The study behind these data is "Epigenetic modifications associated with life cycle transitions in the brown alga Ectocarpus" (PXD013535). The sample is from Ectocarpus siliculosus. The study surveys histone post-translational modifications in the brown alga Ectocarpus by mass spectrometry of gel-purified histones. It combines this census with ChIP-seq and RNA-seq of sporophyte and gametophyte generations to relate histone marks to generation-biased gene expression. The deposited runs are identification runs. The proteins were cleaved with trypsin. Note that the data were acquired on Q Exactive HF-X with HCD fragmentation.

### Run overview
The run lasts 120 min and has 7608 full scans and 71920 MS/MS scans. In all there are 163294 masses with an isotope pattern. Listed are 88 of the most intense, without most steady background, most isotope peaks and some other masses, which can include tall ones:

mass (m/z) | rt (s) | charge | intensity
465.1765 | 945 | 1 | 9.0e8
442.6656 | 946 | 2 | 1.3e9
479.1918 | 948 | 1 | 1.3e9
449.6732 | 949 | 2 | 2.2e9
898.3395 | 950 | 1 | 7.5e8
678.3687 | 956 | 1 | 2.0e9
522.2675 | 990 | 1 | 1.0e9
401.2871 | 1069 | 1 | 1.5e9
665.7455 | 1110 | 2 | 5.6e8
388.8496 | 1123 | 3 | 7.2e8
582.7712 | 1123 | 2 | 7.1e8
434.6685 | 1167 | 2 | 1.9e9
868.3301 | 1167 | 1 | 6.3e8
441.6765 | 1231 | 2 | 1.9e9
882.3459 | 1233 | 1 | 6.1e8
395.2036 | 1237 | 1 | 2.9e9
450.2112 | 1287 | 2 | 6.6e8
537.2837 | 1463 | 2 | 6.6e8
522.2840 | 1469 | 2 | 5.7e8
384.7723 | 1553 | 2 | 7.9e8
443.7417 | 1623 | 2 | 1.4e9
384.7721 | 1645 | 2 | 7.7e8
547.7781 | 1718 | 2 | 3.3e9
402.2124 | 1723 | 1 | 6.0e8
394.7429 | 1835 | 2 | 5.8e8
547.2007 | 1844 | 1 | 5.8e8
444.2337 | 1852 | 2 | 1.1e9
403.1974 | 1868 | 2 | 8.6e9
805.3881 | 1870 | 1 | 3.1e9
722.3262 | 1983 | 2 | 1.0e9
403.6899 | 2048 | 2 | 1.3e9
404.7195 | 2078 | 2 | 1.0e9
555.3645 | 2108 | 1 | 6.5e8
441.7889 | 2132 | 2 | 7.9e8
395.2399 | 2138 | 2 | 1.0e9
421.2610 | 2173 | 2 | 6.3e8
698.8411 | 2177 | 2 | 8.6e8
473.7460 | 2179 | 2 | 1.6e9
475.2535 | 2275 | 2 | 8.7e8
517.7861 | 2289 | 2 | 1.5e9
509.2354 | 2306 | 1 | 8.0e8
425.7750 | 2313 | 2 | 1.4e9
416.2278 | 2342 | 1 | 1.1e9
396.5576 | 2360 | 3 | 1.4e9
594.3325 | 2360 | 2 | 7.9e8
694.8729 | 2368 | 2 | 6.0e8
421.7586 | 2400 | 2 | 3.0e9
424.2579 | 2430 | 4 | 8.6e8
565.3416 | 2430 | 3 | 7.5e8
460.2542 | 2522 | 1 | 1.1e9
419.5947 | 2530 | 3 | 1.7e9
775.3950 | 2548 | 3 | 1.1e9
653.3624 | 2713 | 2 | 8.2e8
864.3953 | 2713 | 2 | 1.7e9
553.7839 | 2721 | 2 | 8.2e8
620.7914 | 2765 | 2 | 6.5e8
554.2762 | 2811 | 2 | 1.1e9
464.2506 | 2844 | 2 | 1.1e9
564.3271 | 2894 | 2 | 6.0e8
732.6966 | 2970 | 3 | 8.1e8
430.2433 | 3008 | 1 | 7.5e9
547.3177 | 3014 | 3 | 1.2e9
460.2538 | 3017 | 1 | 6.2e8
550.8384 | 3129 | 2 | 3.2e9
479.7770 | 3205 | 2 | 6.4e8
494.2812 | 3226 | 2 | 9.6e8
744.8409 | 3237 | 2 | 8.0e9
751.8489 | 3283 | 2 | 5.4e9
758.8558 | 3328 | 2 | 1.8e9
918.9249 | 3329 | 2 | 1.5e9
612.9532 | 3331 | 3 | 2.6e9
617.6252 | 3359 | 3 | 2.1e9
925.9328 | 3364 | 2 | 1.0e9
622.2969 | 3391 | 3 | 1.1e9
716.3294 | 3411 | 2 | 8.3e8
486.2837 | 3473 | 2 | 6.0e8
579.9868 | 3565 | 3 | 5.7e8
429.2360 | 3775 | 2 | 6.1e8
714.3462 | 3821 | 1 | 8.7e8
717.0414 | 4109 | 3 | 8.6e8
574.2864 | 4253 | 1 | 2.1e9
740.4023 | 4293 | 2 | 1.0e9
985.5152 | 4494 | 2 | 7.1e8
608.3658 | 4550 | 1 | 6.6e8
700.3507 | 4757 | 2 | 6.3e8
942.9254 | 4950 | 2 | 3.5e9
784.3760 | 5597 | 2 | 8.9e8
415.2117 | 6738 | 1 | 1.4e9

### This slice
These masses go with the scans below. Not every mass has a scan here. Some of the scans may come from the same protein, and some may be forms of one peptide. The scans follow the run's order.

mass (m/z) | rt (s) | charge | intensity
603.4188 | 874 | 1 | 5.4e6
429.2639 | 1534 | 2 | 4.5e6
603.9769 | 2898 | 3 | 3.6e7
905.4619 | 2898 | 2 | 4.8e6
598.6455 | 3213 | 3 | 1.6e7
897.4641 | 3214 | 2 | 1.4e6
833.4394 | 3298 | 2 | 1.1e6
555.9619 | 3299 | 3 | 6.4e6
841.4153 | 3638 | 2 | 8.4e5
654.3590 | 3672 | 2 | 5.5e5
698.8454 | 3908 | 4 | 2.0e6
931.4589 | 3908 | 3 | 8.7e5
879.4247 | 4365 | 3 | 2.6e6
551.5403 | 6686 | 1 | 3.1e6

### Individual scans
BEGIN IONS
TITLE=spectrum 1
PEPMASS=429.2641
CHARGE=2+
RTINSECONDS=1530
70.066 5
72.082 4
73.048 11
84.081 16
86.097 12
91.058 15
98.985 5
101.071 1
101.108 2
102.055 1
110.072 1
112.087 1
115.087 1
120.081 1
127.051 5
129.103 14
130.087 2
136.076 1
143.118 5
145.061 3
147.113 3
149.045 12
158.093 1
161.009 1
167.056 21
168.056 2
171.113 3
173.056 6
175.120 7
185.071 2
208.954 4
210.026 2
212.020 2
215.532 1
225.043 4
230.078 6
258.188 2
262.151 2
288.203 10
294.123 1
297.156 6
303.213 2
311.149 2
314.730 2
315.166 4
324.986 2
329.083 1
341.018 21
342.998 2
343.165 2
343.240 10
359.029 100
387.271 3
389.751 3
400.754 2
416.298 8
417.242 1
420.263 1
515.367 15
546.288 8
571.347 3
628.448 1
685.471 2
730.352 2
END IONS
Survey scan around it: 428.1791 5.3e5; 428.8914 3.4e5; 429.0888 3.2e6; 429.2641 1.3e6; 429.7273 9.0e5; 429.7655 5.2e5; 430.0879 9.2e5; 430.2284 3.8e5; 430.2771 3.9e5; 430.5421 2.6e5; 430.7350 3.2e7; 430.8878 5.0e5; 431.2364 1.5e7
Labelled peaks: 147.113 is y1, 303.213 is y2, 416.298 is y3, 515.367 is y4, 258.188 is y4^2, 628.448 is y5, 314.730 is y5^2, 685.471 is y6, 343.240 is y6^2, 400.754 is y7^2, 173.056 is b2, 230.078 is b3, 343.165 is b4, 129.103 is y1-18, 130.087 is y1-17, 145.061 is a2, 315.166 is a4, 420.263 is p-18^2, 72.082 is imm V, 84.081 is imm K-17, 86.097 is imm L/I, 101.108 is imm K, 112.087 is imm R-17
Proposed peptide: GDGLVLRK (99%)
From: Superoxide dismutase (Esi_0056_0049, D8LPY1)

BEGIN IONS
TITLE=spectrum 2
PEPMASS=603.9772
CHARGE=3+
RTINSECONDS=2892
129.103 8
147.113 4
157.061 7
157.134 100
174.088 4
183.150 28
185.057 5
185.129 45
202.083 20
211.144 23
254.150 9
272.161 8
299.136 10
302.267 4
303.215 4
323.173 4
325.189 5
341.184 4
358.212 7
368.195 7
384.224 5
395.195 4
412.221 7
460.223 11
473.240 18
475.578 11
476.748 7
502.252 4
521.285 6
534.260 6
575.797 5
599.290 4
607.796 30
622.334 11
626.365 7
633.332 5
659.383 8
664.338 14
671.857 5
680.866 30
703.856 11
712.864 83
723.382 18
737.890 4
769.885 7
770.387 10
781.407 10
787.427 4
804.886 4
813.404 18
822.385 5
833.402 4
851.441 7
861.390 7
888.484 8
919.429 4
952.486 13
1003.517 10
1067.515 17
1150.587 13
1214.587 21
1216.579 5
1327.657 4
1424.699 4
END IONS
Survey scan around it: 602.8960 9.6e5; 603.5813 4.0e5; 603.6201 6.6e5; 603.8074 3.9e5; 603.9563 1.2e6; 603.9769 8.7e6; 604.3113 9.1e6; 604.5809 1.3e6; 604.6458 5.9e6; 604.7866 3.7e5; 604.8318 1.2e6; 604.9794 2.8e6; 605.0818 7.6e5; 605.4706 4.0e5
Labelled peaks: 147.113 is y1, 303.215 is y2, 521.285 is y4, 622.334 is y5, 723.382 is y6, 851.441 is y7, 952.486 is y8, 476.748 is y8^2, 1067.515 is y9, 534.260 is y9^2, 1214.587 is y10, 607.796 is y10^2, 1327.657 is y11, 664.338 is y11^2, 712.864 is y12^2, 769.885 is y13^2, 813.404 is y14^2, 185.129 is b2, 272.161 is b3, 129.103 is y1-18, 659.383 is y6-64, 888.484 is y8-64, 1003.517 is y9-64, 1150.587 is y10-64, 575.797 is y10-64^2, 599.290 is y10-17^2, 680.866 is y12-64^2, 703.856 is y12-18^2, 737.890 is y13-64^2, 781.407 is y14-64^2, 804.886 is y14-17^2, 254.150 is b3-18, 368.195 is b4-18, 157.134 is a2, 174.088 is internal SN-28, 183.150 is internal PL-28, 202.083 is internal SN, 211.144 is internal PL, 299.136 is internal SNP, 325.189 is internal NPL, 358.212 is internal PLF, 412.221 is internal LSNP, 473.240 is internal PLFD, 770.387 is y13^2 iso1
Proposed peptide: ALSNPLFDTQTTAM[Oxidation]RK (99%)
From: Superoxide dismutase (Esi_0056_0049, D8LPY1)

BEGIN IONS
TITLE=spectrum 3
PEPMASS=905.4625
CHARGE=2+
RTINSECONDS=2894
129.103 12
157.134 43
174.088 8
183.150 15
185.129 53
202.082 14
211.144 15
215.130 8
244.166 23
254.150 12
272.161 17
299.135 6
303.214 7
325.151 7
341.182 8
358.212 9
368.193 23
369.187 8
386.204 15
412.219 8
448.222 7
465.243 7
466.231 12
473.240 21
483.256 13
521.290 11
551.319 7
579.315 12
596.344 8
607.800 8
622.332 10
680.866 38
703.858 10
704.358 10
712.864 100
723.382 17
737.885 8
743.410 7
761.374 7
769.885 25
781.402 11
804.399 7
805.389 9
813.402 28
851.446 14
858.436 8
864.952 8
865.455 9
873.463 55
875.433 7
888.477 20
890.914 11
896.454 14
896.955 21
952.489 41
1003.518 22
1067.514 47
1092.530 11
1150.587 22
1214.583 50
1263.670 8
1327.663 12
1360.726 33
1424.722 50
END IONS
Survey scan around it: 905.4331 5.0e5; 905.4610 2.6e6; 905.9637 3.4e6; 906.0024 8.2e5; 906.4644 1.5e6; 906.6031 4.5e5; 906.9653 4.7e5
The same neutral mass as scan 2, at another charge and at about the same time. Shared peaks include that scan's y8, y9, y10, y10^2, y11, y12^2, y13^2 and y14^2.
Labelled peaks: 303.214 is y2, 521.290 is y4, 622.332 is y5, 723.382 is y6, 851.446 is y7, 952.489 is y8, 1067.514 is y9, 1214.583 is y10, 607.800 is y10^2, 1327.663 is y11, 1424.722 is y12, 712.864 is y12^2, 769.885 is y13^2, 813.402 is y14^2, 185.129 is b2, 272.161 is b3, 386.204 is b4, 483.256 is b5, 596.344 is b6, 743.410 is b7, 858.436 is b8, 129.103 is y1-18, 1003.518 is y9-64, 1150.587 is y10-64, 1263.670 is y11-64, 1360.726 is y12-64, 680.866 is y12-64^2, 703.858 is y12-18^2, 704.358 is y12-17^2, 737.885 is y13-64^2, 761.374 is y13-17^2, 781.402 is y14-64^2, 804.399 is y14-18^2, 254.150 is b3-18, 368.193 is b4-18, 465.243 is b5-18, 466.231 is b5-17, 579.315 is b6-17, 157.134 is a2, 244.166 is a3, 873.463 is p-64^2, 896.454 is p-18^2, 896.955 is p-17^2, 174.088 is internal SN-28, 183.150 is internal PL-28, 202.082 is internal SN, 211.144 is internal PL, 299.135 is internal SNP, 358.212 is internal PLF, 412.219 is internal LSNP, 473.240 is internal PLFD
Proposed peptide: ALSNPLFDTQTTAM[Oxidation]RK (99%)
From: Superoxide dismutase (Esi_0056_0049, D8LPY1)

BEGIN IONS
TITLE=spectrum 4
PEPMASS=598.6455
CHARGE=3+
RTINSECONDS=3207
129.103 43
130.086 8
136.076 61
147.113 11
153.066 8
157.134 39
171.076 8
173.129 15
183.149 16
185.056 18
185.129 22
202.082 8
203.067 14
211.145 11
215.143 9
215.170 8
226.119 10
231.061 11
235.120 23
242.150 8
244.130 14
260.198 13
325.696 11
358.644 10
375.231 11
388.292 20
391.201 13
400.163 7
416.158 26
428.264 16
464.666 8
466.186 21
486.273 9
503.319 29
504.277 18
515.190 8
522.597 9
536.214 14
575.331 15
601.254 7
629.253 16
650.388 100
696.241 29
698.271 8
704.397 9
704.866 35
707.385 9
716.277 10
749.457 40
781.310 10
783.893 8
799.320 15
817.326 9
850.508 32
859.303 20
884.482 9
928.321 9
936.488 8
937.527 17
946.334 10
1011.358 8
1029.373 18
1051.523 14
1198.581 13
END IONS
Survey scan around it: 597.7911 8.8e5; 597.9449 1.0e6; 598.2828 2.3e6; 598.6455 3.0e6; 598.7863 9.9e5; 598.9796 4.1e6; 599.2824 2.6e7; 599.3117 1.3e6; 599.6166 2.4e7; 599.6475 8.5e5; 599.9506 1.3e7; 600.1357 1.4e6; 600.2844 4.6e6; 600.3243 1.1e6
Relative to scan 2, this peptide measures about 16.00 Da lighter. Shared peaks include that scan's b2 and y1. Moved by the same mass, divided by the ion's charge: that scan's y6 to 707.385, y8 to 936.488, y9 to 1051.523, y10 to 1198.581, y12^2 to 704.866.
Labelled peaks: 147.113 is y1, 707.385 is y6, 936.488 is y8, 1051.523 is y9, 1198.581 is y10, 704.866 is y12^2, 185.129 is b2, 129.103 is y1-18, 130.086 is y1-17, 157.134 is a2
Proposed peptide: ALSNPLFDTQTTAMRK (90%)
From: Superoxide dismutase (Esi_0056_0049, D8LPY1)
Likely interfering peptide: DDPHAC[Carbamidomethyl]YSTVFDKLK (3+), giving 231.061 is b2, 260.198 is y2, 388.292 is y3, 503.319 is y4, 650.388 is y5, 696.241 is b6, 749.457 is y6, 850.508 is y7, 859.303 is b7, 946.334 is b8

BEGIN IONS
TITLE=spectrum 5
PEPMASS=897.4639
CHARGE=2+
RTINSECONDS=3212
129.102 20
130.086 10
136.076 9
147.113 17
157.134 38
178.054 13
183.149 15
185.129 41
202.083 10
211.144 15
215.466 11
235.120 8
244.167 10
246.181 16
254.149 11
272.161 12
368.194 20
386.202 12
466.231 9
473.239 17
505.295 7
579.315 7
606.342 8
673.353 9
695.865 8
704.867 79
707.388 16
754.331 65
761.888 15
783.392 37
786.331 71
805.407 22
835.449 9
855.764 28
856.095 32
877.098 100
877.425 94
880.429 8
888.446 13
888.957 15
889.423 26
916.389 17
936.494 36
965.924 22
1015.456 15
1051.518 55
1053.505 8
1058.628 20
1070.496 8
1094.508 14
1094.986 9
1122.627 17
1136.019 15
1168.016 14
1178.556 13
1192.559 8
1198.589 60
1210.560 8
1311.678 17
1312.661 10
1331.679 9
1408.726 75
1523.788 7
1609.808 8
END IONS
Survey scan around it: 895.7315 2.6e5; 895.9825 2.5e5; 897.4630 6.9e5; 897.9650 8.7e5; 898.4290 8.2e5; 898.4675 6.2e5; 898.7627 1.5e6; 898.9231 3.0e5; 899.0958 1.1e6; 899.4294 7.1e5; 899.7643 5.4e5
The same neutral mass as scan 4, at another charge and at about the same time. The peaks in common include that scan's b2, y1, y6, y8, y9, y10 and y12^2.
Labelled peaks: 147.113 is y1, 505.295 is y4, 606.342 is y5, 707.388 is y6, 835.449 is y7, 936.494 is y8, 1051.518 is y9, 1198.589 is y10, 1311.678 is y11, 1408.726 is y12, 704.867 is y12^2, 761.888 is y13^2, 1609.808 is y14, 805.407 is y14^2, 185.129 is b2, 272.161 is b3, 386.202 is b4, 129.102 is y1-18, 130.086 is y1-17, 695.865 is y12-18^2, 254.149 is b3-18, 368.194 is b4-18, 466.231 is b5-17, 579.315 is b6-17, 157.134 is a2, 244.167 is a3, 888.957 is p-17^2, 183.149 is internal PL-28, 202.083 is internal SN, 211.144 is internal PL, 473.239 is internal PLFD
Proposed peptide: ALSNPLFDTQTTAMRK (99%)
From: Superoxide dismutase (Esi_0056_0049, D8LPY1)

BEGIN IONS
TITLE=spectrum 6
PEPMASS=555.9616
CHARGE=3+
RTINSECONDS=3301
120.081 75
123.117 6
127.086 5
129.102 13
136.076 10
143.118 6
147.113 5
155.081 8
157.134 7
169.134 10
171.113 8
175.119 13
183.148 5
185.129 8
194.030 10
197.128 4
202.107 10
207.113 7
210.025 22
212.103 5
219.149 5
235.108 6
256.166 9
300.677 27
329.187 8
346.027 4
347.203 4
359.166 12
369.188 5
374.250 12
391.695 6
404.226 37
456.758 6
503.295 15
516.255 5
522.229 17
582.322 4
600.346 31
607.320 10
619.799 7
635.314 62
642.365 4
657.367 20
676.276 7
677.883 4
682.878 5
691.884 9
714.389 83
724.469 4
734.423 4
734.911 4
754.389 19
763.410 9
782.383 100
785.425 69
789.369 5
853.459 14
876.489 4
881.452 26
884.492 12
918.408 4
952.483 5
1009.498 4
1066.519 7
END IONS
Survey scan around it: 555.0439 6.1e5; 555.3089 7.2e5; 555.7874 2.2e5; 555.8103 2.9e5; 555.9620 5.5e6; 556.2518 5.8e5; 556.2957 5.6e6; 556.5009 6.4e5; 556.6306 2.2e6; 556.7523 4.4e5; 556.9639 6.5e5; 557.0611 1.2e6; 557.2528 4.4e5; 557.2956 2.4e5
Labelled peaks: 175.119 is y1, 347.203 is y3, 404.226 is y4, 503.295 is y5, 600.346 is y6, 300.677 is y6^2, 657.367 is y7, 329.187 is y7^2, 714.389 is y8, 785.425 is y9, 884.492 is y10, 359.166 is b3, 522.229 is b4, 635.314 is b5, 782.383 is b6, 391.695 is b6^2, 881.452 is b7, 952.483 is b8, 1009.498 is b9, 607.320 is a5, 754.389 is a6, 853.459 is a7, 127.086 is internal GP-28, 143.118 is internal VA-28, 155.081 is internal GP, 169.134 is internal PV-28, 171.113 is internal VA, 197.128 is internal PV, 212.103 is internal GGP, 120.081 is imm F, 136.076 is imm Y
Proposed peptide: RSDYLFVAGGPVGTAR (99%)
From: Superoxide dismutase (Esi_0056_0049, D8LPY1)

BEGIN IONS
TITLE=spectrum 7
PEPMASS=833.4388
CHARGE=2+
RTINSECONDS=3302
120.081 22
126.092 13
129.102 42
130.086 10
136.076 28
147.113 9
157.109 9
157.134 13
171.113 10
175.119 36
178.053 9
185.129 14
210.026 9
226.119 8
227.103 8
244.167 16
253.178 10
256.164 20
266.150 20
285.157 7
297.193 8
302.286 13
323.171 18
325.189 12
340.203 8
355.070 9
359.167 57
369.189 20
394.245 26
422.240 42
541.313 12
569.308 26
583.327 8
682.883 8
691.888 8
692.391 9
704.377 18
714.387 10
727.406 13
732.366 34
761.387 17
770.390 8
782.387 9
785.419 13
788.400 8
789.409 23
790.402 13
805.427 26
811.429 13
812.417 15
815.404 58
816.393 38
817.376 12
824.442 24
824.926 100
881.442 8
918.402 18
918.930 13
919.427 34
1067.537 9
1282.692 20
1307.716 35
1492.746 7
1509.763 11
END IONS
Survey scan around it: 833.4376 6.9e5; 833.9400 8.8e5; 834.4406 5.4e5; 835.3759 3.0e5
The same neutral mass as scan 6, at another charge and at about the same time. Recurring here: that scan's b3, b6, b7, y1, y8 and y9.
Labelled peaks: 175.119 is y1, 714.387 is y8, 785.419 is y9, 1307.716 is y13, 1509.763 is y15, 359.167 is b3, 782.387 is b6, 881.442 is b7, 157.109 is y1-18, 583.327 is y6-17, 1492.746 is y15-17, 824.442 is p-18^2, 824.926 is p-17^2, 285.157 is internal VAGG, 120.081 is imm F, 136.076 is imm Y
Proposed peptide: RSDYLFVAGGPVGTAR (90%)
From: Superoxide dismutase (Esi_0056_0049, D8LPY1)

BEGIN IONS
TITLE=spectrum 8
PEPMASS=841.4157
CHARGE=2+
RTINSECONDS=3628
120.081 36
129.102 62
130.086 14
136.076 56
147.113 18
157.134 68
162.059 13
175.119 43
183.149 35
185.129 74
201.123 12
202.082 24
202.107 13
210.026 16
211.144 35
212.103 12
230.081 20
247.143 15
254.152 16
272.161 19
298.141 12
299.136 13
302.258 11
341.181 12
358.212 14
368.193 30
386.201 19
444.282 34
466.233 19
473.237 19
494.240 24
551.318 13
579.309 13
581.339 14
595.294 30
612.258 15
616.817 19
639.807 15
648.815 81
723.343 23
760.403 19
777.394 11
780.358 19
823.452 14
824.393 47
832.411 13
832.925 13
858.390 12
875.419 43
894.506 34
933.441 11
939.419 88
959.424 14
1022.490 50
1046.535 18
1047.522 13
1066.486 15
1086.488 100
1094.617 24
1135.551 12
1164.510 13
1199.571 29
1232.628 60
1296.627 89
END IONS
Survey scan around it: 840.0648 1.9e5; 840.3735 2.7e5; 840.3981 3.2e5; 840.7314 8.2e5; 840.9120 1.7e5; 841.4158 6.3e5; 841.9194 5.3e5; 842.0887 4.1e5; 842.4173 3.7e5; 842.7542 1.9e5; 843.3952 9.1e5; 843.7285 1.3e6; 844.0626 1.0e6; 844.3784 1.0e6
Compared with scan 2, this peptide measures about 128.09 Da lighter. The peaks in common include that scan's b2 and b3. Shifted by that mass: that scan's y2 to 175.119 (y1 here), y5 to 494.240 (y4 here), y6 to 595.294 (y5 here), y7 to 723.343 (y6 here), y8 to 824.393 (y7 here).
Labelled peaks: 175.119 is y1, 494.240 is y4, 595.294 is y5, 723.343 is y6, 824.393 is y7, 939.419 is y8, 1086.488 is y9, 1199.571 is y10, 1296.627 is y11, 648.815 is y11^2, 185.129 is b2, 272.161 is b3, 386.201 is b4, 875.419 is y8-64, 1022.490 is y9-64, 1232.628 is y11-64, 616.817 is y11-64^2, 639.807 is y11-18^2, 254.152 is b3-18, 368.193 is b4-18, 466.233 is b5-17, 579.309 is b6-17, 157.134 is a2, 832.411 is p-18^2, 183.149 is internal PL-28, 201.123 is internal LS, 202.082 is internal SN, 211.144 is internal PL, 212.103 is internal NP, 299.136 is internal SNP, 358.212 is internal PLF, 473.237 is internal PLFD, 120.081 is imm F
Proposed peptide: ALSNPLFDTQTTAM[Oxidation]R (99%)
From: Superoxide dismutase (Esi_0056_0049, D8LPY1)

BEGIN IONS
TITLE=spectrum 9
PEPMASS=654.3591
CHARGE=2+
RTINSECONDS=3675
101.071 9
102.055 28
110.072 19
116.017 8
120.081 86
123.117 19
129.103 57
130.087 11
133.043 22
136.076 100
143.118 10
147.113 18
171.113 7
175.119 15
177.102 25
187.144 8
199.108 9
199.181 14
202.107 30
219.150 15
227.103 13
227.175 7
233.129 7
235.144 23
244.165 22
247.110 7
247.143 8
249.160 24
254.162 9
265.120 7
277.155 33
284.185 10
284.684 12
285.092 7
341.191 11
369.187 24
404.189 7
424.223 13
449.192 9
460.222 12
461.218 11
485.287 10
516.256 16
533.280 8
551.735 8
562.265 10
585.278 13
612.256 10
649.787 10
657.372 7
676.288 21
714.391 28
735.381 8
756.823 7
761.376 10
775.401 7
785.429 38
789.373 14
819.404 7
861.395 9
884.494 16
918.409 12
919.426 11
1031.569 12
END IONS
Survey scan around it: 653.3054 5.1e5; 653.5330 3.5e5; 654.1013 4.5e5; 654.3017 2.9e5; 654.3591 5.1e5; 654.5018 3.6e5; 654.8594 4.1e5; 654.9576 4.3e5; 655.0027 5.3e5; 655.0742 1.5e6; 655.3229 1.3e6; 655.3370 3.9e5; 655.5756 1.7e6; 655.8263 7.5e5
Compared with scan 6, the neutral mass is about 358.16 Da lighter. Recurring here: that scan's y1, y7, y8, y9 and y10. Shifted by that mass: that scan's b5 to 277.155 (b2 here), b6 to 424.223 (b3 here).
Labelled peaks: 175.119 is y1, 657.372 is y7, 714.391 is y8, 785.429 is y9, 884.494 is y10, 1031.569 is y11, 277.155 is b2, 424.223 is b3, 485.287 is y5-18, 249.160 is a2, 120.081 is imm F, 136.076 is imm Y
Proposed peptide: YLFVAGGPVGTAR (99%)
From: Superoxide dismutase (Esi_0056_0049, D8LPY1)

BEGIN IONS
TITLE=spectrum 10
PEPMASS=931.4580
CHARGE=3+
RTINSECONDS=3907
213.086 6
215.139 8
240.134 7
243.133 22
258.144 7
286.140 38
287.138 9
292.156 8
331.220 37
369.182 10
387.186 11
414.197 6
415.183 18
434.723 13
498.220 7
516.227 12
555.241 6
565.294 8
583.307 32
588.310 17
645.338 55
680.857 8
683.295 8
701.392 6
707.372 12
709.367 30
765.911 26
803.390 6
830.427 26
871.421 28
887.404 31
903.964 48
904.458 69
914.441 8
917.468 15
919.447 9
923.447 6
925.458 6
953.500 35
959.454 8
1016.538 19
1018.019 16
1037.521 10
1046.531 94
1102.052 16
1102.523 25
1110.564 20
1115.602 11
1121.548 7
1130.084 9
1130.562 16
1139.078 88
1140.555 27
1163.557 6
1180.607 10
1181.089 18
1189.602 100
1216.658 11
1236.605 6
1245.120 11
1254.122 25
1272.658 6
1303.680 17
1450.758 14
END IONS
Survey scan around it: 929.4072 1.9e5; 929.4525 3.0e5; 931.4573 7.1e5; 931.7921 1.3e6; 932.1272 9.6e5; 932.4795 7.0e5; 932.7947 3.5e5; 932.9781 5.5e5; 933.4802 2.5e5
Labelled peaks: 331.220 is y2, 583.307 is y4, 292.156 is y4^2, 434.723 is y7^2, 645.338 is y12^2, 680.857 is y13^2, 709.367 is y14^2, 765.911 is y15^2, 830.427 is y16^2, 903.964 is y17^2, 953.500 is y18^2, 1018.019 is y19^2, 1046.531 is y20^2, 1110.564 is y21^2, 1139.078 is y22^2, 1189.602 is y23^2, 1254.122 is y24^2, 286.140 is b3, 415.183 is b4, 516.227 is b5, 565.294 is y4-18, 1037.521 is y20-18^2, 1102.052 is y21-17^2, 1130.562 is y22-17^2, 1181.089 is y23-17^2, 1245.120 is y24-18^2, 498.220 is b5-18, 555.241 is b6-18, 683.295 is b7-18, 258.144 is a3, 387.186 is a4, 925.458 is p-18^3, 215.139 is internal LE-28, 243.133 is internal LE, 414.197 is internal QGEV
Proposed peptide: GDLETGQGEVFELGAPGPAVGLDHDRR (99%)
From: Superoxide dismutase (Esi_0056_0049, D8LPY1)

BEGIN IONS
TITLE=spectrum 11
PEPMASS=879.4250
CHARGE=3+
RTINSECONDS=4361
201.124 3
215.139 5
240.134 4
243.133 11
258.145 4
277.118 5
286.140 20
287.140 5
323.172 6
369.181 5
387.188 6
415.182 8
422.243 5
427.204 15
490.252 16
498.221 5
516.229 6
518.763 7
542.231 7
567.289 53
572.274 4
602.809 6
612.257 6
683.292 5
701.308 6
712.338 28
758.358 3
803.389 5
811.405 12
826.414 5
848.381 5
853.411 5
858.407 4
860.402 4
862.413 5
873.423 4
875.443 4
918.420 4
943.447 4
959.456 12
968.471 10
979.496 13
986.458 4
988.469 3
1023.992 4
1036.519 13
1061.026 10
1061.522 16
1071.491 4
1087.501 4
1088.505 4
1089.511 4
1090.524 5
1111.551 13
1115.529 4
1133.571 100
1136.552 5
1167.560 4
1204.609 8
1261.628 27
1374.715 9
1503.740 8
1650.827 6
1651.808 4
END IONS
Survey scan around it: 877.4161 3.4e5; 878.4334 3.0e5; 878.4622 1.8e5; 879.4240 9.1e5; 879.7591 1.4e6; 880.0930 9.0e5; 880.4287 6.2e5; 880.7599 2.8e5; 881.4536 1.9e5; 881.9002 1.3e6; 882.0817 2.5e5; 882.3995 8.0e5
Compared with scan 10, the neutral mass is about 156.10 Da lighter. Shared peaks include scan 10's b3, b4 and b5. Shifted by that mass, divided by the ion's charge: scan 10's y4 to 427.204 (y3 here), y12^2 to 567.289 (y11^2 here), y13^2 to 602.809 (y12^2 here), y18^2 to 875.443 (y17^2 here), y22^2 to 1061.026 (y21^2 here).
Labelled peaks: 427.204 is y3, 542.231 is y4, 712.338 is y6, 811.405 is y7, 979.496 is y9, 490.252 is y9^2, 1036.519 is y10, 518.763 is y10^2, 1133.571 is y11, 567.289 is y11^2, 1204.609 is y12, 602.809 is y12^2, 1261.628 is y13, 1374.715 is y14, 1650.827 is y16, 875.443 is y17^2, 1061.026 is y21^2, 1111.551 is y22^2, 286.140 is b3, 415.182 is b4, 516.229 is b5, 701.308 is b7, 1023.992 is y20-17^2, 1167.560 is y23-17^2, 498.221 is b5-18, 258.145 is a3, 387.188 is a4, 873.423 is p-18^3, 215.139 is internal LE-28, 243.133 is internal LE, 277.118 is internal FE, 323.172 is internal APGP, 422.243 is internal PGPAV, 1061.522 is y21^2 iso1
Proposed peptide: GDLETGQGEVFELGAPGPAVGLDHDR (99%)
From: Superoxide dismutase (Esi_0056_0049, D8LPY1)

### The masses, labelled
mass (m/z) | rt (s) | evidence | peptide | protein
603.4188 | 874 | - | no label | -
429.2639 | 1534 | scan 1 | GDGLVLRK | Superoxide dismutase (D8LPY1)
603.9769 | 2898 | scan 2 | ALSNPLFDTQTTAM[Oxidation]RK | Superoxide dismutase (D8LPY1)
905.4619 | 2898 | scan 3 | ALSNPLFDTQTTAM[Oxidation]RK | Superoxide dismutase (D8LPY1)
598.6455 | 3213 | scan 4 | ALSNPLFDTQTTAMRK | Superoxide dismutase (D8LPY1)
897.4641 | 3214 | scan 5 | ALSNPLFDTQTTAMRK | Superoxide dismutase (D8LPY1)
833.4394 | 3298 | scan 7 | RSDYLFVAGGPVGTAR | Superoxide dismutase (D8LPY1)
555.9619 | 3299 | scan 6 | RSDYLFVAGGPVGTAR | Superoxide dismutase (D8LPY1)
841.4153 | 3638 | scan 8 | ALSNPLFDTQTTAM[Oxidation]R | Superoxide dismutase (D8LPY1)
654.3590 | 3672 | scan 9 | YLFVAGGPVGTAR | Superoxide dismutase (D8LPY1)
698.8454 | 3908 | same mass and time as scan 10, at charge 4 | GDLETGQGEVFELGAPGPAVGLDHDRR | Superoxide dismutase (D8LPY1)
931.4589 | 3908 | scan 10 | GDLETGQGEVFELGAPGPAVGLDHDRR | Superoxide dismutase (D8LPY1)
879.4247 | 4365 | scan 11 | GDLETGQGEVFELGAPGPAVGLDHDR | Superoxide dismutase (D8LPY1)
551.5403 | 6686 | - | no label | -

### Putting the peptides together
- Scans 1, 2, 3, 4, 5, 6, 7, 8, 9, 10 and 11: 7 peptides of Superoxide dismutase (Esi_0056_0049, D8LPY1). These scans cover residues 58-99, 223-230 and 261-276 of its 313 residues.